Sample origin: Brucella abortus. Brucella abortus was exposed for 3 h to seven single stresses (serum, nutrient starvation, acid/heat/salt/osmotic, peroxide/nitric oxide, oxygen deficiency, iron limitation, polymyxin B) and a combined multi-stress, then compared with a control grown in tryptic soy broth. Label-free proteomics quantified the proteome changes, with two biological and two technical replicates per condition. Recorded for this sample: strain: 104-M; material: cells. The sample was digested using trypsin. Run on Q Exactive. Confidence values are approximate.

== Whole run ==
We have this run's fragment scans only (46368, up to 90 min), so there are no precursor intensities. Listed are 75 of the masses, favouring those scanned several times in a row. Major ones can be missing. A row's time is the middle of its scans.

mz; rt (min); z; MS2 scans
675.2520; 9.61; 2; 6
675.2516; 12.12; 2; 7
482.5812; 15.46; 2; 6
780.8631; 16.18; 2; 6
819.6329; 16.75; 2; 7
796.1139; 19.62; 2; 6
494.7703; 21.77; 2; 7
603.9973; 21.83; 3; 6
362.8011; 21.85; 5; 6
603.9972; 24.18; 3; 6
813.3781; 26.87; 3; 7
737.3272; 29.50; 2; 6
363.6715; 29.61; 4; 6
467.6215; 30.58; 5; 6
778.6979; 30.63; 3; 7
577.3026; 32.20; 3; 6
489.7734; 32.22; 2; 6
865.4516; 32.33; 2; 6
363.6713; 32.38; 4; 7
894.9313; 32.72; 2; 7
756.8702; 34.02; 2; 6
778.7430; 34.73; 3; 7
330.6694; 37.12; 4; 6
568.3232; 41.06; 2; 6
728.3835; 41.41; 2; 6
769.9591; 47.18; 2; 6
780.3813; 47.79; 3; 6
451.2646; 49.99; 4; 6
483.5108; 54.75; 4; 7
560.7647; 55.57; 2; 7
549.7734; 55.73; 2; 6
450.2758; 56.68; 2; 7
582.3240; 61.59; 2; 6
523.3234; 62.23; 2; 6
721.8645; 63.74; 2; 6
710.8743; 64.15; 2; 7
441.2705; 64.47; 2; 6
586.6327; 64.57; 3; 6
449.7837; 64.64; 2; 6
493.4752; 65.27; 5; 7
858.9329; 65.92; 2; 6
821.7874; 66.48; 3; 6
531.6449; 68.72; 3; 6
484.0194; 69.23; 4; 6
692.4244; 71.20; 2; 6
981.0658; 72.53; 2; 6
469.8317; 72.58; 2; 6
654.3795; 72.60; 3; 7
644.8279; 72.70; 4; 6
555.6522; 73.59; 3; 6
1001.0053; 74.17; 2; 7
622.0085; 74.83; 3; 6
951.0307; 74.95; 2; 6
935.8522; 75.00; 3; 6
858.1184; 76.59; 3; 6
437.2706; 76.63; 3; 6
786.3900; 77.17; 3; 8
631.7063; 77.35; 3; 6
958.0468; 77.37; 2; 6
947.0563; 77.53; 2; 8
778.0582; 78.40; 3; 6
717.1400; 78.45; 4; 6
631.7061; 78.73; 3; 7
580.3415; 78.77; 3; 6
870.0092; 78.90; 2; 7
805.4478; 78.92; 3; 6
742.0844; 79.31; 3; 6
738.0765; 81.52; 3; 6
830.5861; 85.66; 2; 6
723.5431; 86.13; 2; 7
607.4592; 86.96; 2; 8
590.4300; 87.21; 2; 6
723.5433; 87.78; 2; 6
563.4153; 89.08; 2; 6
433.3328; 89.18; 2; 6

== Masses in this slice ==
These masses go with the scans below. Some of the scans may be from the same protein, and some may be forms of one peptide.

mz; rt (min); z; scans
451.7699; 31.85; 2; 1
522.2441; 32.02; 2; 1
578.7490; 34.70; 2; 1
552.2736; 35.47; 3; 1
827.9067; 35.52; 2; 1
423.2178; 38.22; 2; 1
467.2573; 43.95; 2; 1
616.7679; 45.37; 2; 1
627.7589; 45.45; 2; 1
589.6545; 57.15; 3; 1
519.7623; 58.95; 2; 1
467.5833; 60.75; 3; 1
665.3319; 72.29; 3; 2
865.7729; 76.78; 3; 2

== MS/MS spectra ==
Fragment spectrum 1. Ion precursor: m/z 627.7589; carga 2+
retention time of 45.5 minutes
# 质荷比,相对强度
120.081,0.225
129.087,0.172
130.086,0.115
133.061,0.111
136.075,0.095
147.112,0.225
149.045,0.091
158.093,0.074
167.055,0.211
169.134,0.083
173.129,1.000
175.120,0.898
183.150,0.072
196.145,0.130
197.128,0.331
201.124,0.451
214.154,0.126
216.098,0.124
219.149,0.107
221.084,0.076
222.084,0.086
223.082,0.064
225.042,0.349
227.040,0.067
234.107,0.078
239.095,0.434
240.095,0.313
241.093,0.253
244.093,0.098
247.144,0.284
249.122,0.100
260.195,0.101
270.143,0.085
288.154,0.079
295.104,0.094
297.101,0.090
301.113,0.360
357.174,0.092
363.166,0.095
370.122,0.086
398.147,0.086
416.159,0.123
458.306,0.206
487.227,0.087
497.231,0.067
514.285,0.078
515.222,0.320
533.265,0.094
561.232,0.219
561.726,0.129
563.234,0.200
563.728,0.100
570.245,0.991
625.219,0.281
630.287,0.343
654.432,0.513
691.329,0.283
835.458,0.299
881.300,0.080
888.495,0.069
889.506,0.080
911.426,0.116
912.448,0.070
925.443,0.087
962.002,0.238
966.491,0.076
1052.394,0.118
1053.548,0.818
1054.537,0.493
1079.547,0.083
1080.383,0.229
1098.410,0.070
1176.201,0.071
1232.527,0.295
Assignments: Imm-Y at 136.075 | y1-NH3 at 158.093 | y1 at 175.120 | a2 at 216.098 | b2 at 244.093 | b3 at 357.174 | y8-H2O²⁺ at 561.232 | y8-NH3²⁺ at 561.726 | y8²⁺ at 570.245 | b5 at 625.219 | y4 at 630.287 | y6-NH3 at 881.300 | a8 at 1052.394 | b8 at 1080.383
Best match: DQLMDYYER and a sodium ion in place of a proton (+21.982 Da), position not fixed by the fragments - 0.90
Protein: Acetyl-CoA hydrolase/transferase family protein (BruAb1_1062, Q57D74)

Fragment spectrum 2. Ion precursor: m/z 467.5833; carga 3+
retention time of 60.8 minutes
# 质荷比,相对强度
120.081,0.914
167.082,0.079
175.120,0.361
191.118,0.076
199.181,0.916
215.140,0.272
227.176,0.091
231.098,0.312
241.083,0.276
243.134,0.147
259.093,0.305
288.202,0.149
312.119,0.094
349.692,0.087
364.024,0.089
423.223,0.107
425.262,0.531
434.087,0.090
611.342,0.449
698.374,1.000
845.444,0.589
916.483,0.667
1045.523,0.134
Assignments: Imm-F at 120.081 | y1 at 175.120 | a2 at 199.181 | int. LE-CO at 215.140 | b2 at 227.176 | int. EE-CO at 231.098 | int. EE-H2O at 241.083 | int. LE at 243.134 | int. EE at 259.093 | y2 at 288.202 | y5²⁺ at 349.692 | y6²⁺ at 423.223 | y3 at 425.262 | y4 at 611.342 | y5 at 698.374 | y6 at 845.444 | y7 at 916.483 | y8 at 1045.523
Best match: LLEEAFSWHLR - 0.99
Protein: Acetyl-CoA hydrolase/transferase family protein (BruAb1_1062, Q57D74)

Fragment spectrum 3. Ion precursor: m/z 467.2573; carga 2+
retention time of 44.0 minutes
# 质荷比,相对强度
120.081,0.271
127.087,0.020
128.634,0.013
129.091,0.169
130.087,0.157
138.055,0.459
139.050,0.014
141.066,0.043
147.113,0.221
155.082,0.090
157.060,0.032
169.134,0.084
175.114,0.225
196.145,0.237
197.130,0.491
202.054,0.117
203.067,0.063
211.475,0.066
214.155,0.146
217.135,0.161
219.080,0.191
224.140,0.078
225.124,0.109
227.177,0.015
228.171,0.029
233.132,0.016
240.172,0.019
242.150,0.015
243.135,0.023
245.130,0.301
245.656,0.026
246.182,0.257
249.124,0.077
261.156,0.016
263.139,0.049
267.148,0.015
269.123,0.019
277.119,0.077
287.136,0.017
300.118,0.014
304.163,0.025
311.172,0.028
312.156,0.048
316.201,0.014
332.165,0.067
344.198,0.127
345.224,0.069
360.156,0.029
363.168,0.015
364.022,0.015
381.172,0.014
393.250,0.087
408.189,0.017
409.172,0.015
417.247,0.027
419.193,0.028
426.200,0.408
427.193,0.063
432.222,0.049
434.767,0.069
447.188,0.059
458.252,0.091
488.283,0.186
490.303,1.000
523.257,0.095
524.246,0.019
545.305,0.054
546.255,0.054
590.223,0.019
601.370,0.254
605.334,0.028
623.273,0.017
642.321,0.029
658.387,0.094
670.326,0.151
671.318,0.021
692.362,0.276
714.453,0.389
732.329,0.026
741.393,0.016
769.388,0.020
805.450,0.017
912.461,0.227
Assignments: Imm-F at 120.081 | y1-NH3 at 130.087 | y1 at 147.113 | int. SD at 203.067 | a2 at 214.155 | int. PF-CO at 217.135 | b2-H2O at 224.140 | b2-NH3 at 225.124 | y2-H2O at 228.171 | b2 at 242.150 | int. PF at 245.130 | y4²⁺ at 245.656 | y2 at 246.182 | int. SDP at 300.118 | b3-H2O at 311.172 | b3-NH3 at 312.156 | int. PFV at 344.198 | int. DPF at 360.156 | y3 at 393.250 | b4-H2O at 426.200 | int. SDPF at 447.188 | parent-H2O²⁺ at 458.252 | y4 at 490.303 | b5-H2O at 523.257 | y5 at 605.334 | b6-H2O at 670.326 | y6 at 692.362 | b7-H2O at 769.388 | y7 at 805.450
Best match: QLSDPFVK - 0.99
Protein: Amidohydrolase-related domain-containing protein (BruAb1_0228, Q57FE9)

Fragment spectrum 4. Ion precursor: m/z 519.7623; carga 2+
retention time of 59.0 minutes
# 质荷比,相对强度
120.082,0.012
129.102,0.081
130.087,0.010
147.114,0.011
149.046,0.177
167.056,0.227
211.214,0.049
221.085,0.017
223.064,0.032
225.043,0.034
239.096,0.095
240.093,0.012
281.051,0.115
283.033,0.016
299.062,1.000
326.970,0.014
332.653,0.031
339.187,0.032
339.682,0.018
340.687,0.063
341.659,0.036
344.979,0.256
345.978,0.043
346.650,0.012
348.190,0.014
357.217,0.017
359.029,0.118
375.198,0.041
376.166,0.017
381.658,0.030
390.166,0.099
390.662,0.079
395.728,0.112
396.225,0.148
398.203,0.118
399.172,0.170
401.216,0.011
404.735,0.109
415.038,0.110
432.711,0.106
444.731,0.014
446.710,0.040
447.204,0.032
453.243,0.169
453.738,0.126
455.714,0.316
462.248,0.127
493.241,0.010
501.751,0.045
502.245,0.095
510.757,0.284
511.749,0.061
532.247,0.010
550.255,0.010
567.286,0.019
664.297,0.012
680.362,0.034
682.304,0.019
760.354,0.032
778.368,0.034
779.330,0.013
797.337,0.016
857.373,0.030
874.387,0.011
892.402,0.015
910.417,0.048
Assignments: none
Best match: no reliable match

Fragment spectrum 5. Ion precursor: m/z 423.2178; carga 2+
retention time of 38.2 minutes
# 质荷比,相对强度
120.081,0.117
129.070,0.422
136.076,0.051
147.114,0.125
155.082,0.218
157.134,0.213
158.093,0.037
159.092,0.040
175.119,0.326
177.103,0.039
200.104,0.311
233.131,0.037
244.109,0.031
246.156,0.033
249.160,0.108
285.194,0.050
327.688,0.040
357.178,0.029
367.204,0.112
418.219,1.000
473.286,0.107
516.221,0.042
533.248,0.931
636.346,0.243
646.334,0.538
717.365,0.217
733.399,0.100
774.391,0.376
Assignments: y1-NH3 at 158.093 | Imm-W at 159.092 | y1 at 175.119 | b3 at 200.104 | int. GW at 244.109 | int. GALD at 357.178 | y3 at 418.219 | y4-NH3 at 516.221 | y4 at 533.248 | y5 at 646.334 | y6 at 717.365 | y7 at 774.391
Best match: AGALDGWR - 0.99
Protein: Amidohydrolase-related domain-containing protein (BruAb1_0228, Q57FE9)

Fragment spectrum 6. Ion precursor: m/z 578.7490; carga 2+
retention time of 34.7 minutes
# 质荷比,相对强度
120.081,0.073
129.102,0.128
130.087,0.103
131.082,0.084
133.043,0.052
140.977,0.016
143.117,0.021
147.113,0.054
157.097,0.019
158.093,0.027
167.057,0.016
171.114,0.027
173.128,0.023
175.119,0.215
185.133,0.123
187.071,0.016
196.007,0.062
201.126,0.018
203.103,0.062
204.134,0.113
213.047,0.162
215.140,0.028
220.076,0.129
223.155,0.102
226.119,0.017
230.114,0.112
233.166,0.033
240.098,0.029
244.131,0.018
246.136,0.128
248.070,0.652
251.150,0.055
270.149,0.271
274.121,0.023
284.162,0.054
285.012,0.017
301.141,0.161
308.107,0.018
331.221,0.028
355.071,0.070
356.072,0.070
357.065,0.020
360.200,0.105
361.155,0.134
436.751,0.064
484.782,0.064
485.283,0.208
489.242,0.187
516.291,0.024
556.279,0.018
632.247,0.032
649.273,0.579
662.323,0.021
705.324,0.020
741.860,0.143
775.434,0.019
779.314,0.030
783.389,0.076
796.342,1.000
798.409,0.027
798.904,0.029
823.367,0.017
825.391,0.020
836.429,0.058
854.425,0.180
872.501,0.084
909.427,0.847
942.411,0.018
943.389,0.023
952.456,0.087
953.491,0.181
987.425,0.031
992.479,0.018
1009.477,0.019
Assignments: Imm-F at 120.081 | Imm-C(cam) at 133.043 | y1-NH3 at 158.093 | y1 at 175.119 | a2 at 220.076 | b2 at 248.070 | int. C[+57.0215]L at 274.121 | int. FC[+57.0215] at 308.107 | y3 at 360.200 | b3 at 361.155 | y4 at 489.242 | y5-NH3 at 632.247 | y5 at 649.273 | y6-NH3 at 779.314 | y6 at 796.342 | y7 at 909.427
Best match: SC[+57.0215]LFC[+57.0215]ENAR - 0.99
Protein: Amidohydrolase-related domain-containing protein (BruAb1_0228, Q57FE9)

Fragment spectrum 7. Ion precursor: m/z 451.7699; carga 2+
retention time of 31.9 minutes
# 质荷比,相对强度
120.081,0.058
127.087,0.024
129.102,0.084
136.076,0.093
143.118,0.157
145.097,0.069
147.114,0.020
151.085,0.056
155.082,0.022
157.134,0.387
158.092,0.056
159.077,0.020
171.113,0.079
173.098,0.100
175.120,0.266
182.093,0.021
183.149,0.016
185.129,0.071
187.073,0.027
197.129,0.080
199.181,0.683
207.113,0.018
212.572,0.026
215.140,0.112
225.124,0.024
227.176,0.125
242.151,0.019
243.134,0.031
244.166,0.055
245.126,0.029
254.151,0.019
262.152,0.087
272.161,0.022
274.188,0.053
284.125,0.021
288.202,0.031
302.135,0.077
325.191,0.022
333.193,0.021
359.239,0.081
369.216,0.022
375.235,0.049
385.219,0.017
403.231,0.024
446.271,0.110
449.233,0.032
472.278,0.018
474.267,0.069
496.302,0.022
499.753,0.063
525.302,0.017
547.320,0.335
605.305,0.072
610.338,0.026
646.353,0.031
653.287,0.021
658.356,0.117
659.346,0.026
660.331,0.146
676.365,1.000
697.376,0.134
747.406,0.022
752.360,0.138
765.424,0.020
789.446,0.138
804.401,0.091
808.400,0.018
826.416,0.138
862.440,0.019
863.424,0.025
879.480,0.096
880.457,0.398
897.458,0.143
Assignments: y1-NH3 at 158.092 | y1 at 175.120 | a2 at 199.181 | int. IE-CO at 215.140 | int. IE-H2O at 225.124 | b2 at 227.176 | int. IE at 243.134 | y2-NH3 at 245.126 | int. AIS-H2O at 254.151 | y2 at 262.152 | int. AIS at 272.161 | int. ETA-H2O at 284.125 | int. ETA at 302.135 | y3 at 375.235 | y4 at 446.271 | y5 at 547.320 | y6-H2O at 658.356 | y6 at 676.365 | y7 at 789.446
Best match: LIETAISR - 0.99
Protein: DNA polymerase III subunit delta (BruAb1_2032, Q57AK1)
Probable co-eluting peptide: AIGITAESNHALR, charge 3, m/z 451.58; its peaks: b2 at 185.129 | b3 at 242.151 | y2 at 288.202 | y3 at 359.239 | y4 at 496.302 | y6 at 697.376 | y7 at 826.416 | y8 at 897.458

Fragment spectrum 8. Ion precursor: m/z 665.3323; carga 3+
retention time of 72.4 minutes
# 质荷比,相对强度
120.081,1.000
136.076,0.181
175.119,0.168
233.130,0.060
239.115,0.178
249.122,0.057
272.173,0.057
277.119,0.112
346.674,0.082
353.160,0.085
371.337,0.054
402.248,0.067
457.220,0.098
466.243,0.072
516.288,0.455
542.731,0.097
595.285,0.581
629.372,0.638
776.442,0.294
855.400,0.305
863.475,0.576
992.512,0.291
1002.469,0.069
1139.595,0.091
Assignments: Imm-F at 120.081 | Imm-Y at 136.076 | y1 at 175.119 | b2 at 239.115 | int. FE-CO at 249.122 | int. FE at 277.119 | b6²⁺ at 346.674 | b3 at 353.160 | y3 at 402.248 | b4 at 466.243 | y4 at 516.288 | b5 at 595.285 | y5 at 629.372 | y6 at 776.442 | b7 at 855.400 | y7 at 863.475 | y8 at 992.512 | b8 at 1002.469 | y9 at 1139.595
Best match: THNLEPYFESFINNLR - 0.99
Protein: Keratin, type II cytoskeletal 1 (KRT1, P04264, Homo sapiens) (or a close relative), a common contaminant

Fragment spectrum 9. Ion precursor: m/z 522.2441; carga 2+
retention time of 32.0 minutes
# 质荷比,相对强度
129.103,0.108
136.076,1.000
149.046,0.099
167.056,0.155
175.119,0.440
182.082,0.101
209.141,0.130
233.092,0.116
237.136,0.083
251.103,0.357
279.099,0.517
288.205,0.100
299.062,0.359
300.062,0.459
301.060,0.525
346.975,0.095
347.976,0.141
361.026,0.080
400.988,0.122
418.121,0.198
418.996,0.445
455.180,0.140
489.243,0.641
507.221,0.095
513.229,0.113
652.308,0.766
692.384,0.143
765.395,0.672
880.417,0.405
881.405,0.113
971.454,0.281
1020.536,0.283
Assignments: Imm-Y at 136.076 | y1 at 175.119 | a2 at 251.103 | b2 at 279.099 | y4 at 489.243 | y5 at 652.308 | y6 at 765.395 | y7 at 880.417
Best match: YDLYAQDR - 0.99
Protein: Nitrite reductase family protein (BruAb1_1287, Q57CL0)

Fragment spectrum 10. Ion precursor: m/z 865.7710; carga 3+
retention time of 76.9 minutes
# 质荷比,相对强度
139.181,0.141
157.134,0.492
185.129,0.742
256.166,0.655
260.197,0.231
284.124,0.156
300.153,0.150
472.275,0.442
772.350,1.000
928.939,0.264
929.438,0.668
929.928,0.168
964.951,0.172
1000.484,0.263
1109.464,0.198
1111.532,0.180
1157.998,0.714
Assignments: a2 at 157.134 | b2 at 185.129 | b3 at 256.166 | y2 at 260.197 | int. APD at 284.124 | int. LAD at 300.153 | y4 at 472.275 | y16²⁺ at 928.939
Best match: AIALADLAPDLC[+57.0215]FIVDHC[+57.0215]GAPDIK - 0.90
Protein: Amidohydrolase-related domain-containing protein (BruAb1_0228, Q57FE9)

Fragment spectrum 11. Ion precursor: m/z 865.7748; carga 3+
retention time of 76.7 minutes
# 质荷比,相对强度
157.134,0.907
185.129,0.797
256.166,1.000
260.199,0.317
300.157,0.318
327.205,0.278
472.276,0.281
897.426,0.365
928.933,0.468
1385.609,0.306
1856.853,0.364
The same precursor as scan 10 and at about the same time. Shared peaks include that scan's b2, b3, y2, y4 and y16²⁺.
Assignments: a2 at 157.134 | b2 at 185.129 | b3 at 256.166 | y2 at 260.199 | int. LAD at 300.157 | y4 at 472.276 | y8 at 897.426 | y16²⁺ at 928.933 | y16 at 1856.853
Best match: AIALADLAPDLC[+57.0215]FIVDHC[+57.0215]GAPDIK - 0.90
Protein: Amidohydrolase-related domain-containing protein (BruAb1_0228, Q57FE9)

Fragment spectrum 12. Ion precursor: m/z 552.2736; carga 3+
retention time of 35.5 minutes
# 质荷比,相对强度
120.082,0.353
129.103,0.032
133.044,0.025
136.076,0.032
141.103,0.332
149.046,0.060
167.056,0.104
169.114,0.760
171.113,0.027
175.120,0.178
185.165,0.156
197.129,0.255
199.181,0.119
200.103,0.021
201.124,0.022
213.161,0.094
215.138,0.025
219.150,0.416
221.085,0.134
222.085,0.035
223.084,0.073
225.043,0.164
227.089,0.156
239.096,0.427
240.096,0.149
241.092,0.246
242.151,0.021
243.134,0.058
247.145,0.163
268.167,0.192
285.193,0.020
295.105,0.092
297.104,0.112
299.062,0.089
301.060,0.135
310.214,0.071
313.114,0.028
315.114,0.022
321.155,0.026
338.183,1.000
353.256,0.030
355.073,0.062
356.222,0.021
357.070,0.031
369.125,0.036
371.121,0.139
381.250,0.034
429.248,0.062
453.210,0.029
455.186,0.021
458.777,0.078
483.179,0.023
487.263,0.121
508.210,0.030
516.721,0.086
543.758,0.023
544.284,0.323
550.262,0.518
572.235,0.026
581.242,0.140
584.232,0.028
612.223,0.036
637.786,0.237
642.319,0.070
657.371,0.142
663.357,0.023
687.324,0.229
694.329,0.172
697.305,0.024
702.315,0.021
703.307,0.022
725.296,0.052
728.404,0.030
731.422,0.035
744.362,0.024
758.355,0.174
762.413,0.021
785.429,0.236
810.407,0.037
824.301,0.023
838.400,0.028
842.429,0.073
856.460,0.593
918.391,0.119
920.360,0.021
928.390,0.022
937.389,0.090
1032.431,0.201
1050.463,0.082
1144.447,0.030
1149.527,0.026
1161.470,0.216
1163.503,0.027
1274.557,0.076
Assignments: Imm-C(cam) at 133.044 | Imm-Y at 136.076 | a2 at 141.103 | y1 at 175.120 | b3 at 268.167 | int. PVI at 310.214 | y2-NH3 at 321.155 | y2 at 338.183 | a4 at 353.256 | b4 at 381.250 | y3 at 453.210 | int. NC[+57.0215]AH at 483.179 | y8-NH3²⁺ at 508.210 | y8²⁺ at 516.721 | y4 at 550.262 | y9-H2O²⁺ at 572.235 | y9²⁺ at 581.242 | y10²⁺ at 637.786 | y5 at 687.324 | y11²⁺ at 694.329 | y6 at 758.355 | y7 at 918.391 | y8 at 1032.431 | y9-NH3 at 1144.447 | y9 at 1161.470 | y10 at 1274.557
Best match: APVIIENC[+57.0215]AHPDYR - 0.99
Protein: Acetyl-CoA hydrolase/transferase family protein (BruAb1_1062, Q57D74)

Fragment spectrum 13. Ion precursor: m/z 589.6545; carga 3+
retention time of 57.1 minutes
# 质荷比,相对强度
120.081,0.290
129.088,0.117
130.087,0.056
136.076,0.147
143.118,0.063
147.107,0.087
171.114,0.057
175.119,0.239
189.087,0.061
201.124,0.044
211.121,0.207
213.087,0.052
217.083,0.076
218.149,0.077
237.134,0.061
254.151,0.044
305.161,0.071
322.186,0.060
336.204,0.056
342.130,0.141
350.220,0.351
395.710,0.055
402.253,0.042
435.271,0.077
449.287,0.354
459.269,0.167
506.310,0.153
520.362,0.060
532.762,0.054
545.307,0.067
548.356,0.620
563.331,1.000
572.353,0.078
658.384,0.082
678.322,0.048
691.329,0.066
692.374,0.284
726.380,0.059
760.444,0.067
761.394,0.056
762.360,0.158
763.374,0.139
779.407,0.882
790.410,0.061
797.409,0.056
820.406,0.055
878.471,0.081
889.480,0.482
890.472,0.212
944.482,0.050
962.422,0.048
Assignments: Imm-F at 120.081 | y1 at 175.119 | int. SE-CO at 189.087 | int. PD at 213.087 | int. SE at 217.083 | int. HV at 237.134 | y2-NH3 at 305.161 | y2 at 322.186 | int. HVV at 336.204 | int. PDE at 342.130 | b3 at 350.220 | y3 at 435.271 | b4 at 449.287 | y4 at 506.310 | a5 at 520.362 | b5 at 548.356 | y5 at 563.331 | y6 at 692.374 | b7 at 760.444 | y7-H2O at 761.394 | y7 at 779.407 | y8 at 878.471 | b8 at 889.480
Best match: VLHVVPDEVSEGALFR - 0.99
Protein: Amidohydrolase-related domain-containing protein (BruAb1_0228, Q57FE9)

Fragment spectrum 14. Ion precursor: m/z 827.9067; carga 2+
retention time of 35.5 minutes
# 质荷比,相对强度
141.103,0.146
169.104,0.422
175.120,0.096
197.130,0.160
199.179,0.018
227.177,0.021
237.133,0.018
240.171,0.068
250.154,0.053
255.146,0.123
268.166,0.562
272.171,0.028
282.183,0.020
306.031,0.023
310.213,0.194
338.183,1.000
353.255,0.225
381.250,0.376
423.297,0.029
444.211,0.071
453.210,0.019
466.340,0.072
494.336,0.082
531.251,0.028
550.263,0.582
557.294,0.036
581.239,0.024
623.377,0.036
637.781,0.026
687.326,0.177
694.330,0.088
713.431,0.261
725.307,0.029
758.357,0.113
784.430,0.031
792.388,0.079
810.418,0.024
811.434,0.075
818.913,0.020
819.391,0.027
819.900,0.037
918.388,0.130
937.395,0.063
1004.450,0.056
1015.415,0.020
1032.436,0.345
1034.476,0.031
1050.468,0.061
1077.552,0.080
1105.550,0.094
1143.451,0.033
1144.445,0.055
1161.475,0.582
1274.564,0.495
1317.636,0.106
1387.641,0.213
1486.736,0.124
Same neutral mass as scan 12, in a different charge state and at about the same time. The peaks in common include scan 12's y6, y7, y8, y9, y9²⁺, y10, y10²⁺ and y11²⁺.
Assignments: a2 at 141.103 | y1 at 175.120 | int. PV at 197.130 | int. II-CO at 199.179 | int. II at 227.177 | a3 at 240.171 | b3-H2O at 250.154 | b3 at 268.166 | int. PVI at 310.213 | y2 at 338.183 | a4 at 353.255 | b4 at 381.250 | int. PVII at 423.297 | y3 at 453.210 | a5 at 466.340 | b5 at 494.336 | y4 at 550.263 | y9²⁺ at 581.239 | b6 at 623.377 | y10²⁺ at 637.781 | y5 at 687.326 | y11²⁺ at 694.330 | y6 at 758.357 | y13²⁺ at 792.388 | parent-NH3²⁺ at 819.391 | parent-NH3²⁺ isotope at 819.900 | y7 at 918.388 | y8-NH3 at 1015.415 | y8 at 1032.436 | a10 at 1077.552 | b10 at 1105.550 | y9-NH3 at 1144.445 | y9 at 1161.475 | y10 at 1274.564 | b12 at 1317.636 | y11 at 1387.641
Best match: APVIIENC[+57.0215]AHPDYR - 0.99
Protein: Acetyl-CoA hydrolase/transferase family protein (BruAb1_1062, Q57D74)

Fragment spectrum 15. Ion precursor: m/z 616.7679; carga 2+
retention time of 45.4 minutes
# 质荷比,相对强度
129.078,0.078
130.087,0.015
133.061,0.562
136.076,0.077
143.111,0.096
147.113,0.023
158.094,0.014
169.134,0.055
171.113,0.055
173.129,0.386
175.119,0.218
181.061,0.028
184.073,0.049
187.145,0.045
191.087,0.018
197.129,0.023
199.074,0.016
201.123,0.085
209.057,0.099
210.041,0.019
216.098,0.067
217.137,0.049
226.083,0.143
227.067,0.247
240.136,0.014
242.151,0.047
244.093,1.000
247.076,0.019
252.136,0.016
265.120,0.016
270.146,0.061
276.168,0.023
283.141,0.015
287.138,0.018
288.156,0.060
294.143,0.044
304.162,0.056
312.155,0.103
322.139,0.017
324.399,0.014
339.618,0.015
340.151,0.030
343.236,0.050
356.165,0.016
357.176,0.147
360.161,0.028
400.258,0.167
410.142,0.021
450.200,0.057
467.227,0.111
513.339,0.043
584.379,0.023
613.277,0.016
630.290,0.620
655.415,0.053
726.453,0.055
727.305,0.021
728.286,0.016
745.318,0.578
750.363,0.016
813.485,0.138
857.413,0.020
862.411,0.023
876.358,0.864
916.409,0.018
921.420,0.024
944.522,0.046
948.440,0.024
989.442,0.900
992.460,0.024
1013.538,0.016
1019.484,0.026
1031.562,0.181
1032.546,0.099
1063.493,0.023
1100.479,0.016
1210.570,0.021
Against scan 1, the neutral mass is about 21.98 Da lighter. Recurring here: scan 1's b2, b3, y1 and y4.
Assignments: Imm-Y at 136.076 | y1-NH3 at 158.094 | y1 at 175.119 | a2 at 216.098 | b2-H2O at 226.083 | b2-NH3 at 227.067 | b2 at 244.093 | int. MD at 247.076 | y2-NH3 at 287.138 | y2 at 304.162 | b3-NH3 at 340.151 | b3 at 357.176 | int. LMD at 360.161 | int. MDY at 410.142 | y3-NH3 at 450.200 | y3 at 467.227 | y4 at 630.290 | y5-H2O at 727.305 | y5-NH3 at 728.286 | y5 at 745.318 | y6 at 876.358 | y7 at 989.442 | y8-NH3 at 1100.479
Best match: DQLMDYYER - 0.99
Protein: Acetyl-CoA hydrolase/transferase family protein (BruAb1_1062, Q57D74)
Probable co-eluting peptide: AVAAGM[+15.9949]NPMDLK, charge 2, m/z 617.30; its peaks: y1 at 147.113 | b2 at 171.113 | b3 at 242.151 | y8 at 921.420 | y9 at 992.460 | y10 at 1063.493

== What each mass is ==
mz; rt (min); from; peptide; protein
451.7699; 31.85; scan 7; LIETAISR; DNA polymerase III subunit delta (Q57AK1)
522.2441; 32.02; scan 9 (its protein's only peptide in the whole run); YDLYAQDR; Nitrite reductase family protein (Q57CL0) (rests on one peptide)
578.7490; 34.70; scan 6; SC[+57.0215]LFC[+57.0215]ENAR; Amidohydrolase-related domain-containing protein (Q57FE9)
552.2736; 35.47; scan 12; APVIIENC[+57.0215]AHPDYR; Acetyl-CoA hydrolase/transferase family protein (Q57D74)
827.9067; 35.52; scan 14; APVIIENC[+57.0215]AHPDYR; Acetyl-CoA hydrolase/transferase family protein (Q57D74)
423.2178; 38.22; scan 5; AGALDGWR; Amidohydrolase-related domain-containing protein (Q57FE9)
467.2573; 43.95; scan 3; QLSDPFVK; Amidohydrolase-related domain-containing protein (Q57FE9)
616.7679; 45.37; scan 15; DQLMDYYER; Acetyl-CoA hydrolase/transferase family protein (Q57D74)
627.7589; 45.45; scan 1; DQLMDYYER plus a sodium ion in place of a proton (+21.982 Da), site not determined; Acetyl-CoA hydrolase/transferase family protein (Q57D74)
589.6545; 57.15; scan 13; VLHVVPDEVSEGALFR; Amidohydrolase-related domain-containing protein (Q57FE9)
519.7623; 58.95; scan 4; unknown; -
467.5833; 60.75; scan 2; LLEEAFSWHLR; Acetyl-CoA hydrolase/transferase family protein (Q57D74)
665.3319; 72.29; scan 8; THNLEPYFESFINNLR; KRT1 of Homo sapiens (or a close relative), a contaminant
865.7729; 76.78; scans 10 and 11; AIALADLAPDLC[+57.0215]FIVDHC[+57.0215]GAPDIK; Amidohydrolase-related domain-containing protein (Q57FE9)

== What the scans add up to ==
- Scans 1, 2, 12, 14 and 15: 3 peptides of Acetyl-CoA hydrolase/transferase family protein (BruAb1_1062, Q57D74). These scans cover residues 444-466 and 477-487 of its 496 residues.
- Scans 3, 5, 6, 10, 11 and 13: 5 peptides of Amidohydrolase-related domain-containing protein (BruAb1_0228, Q57FE9). These scans cover residues 98-105, 110-125, 150-181 and 269-277 of its 282 residues.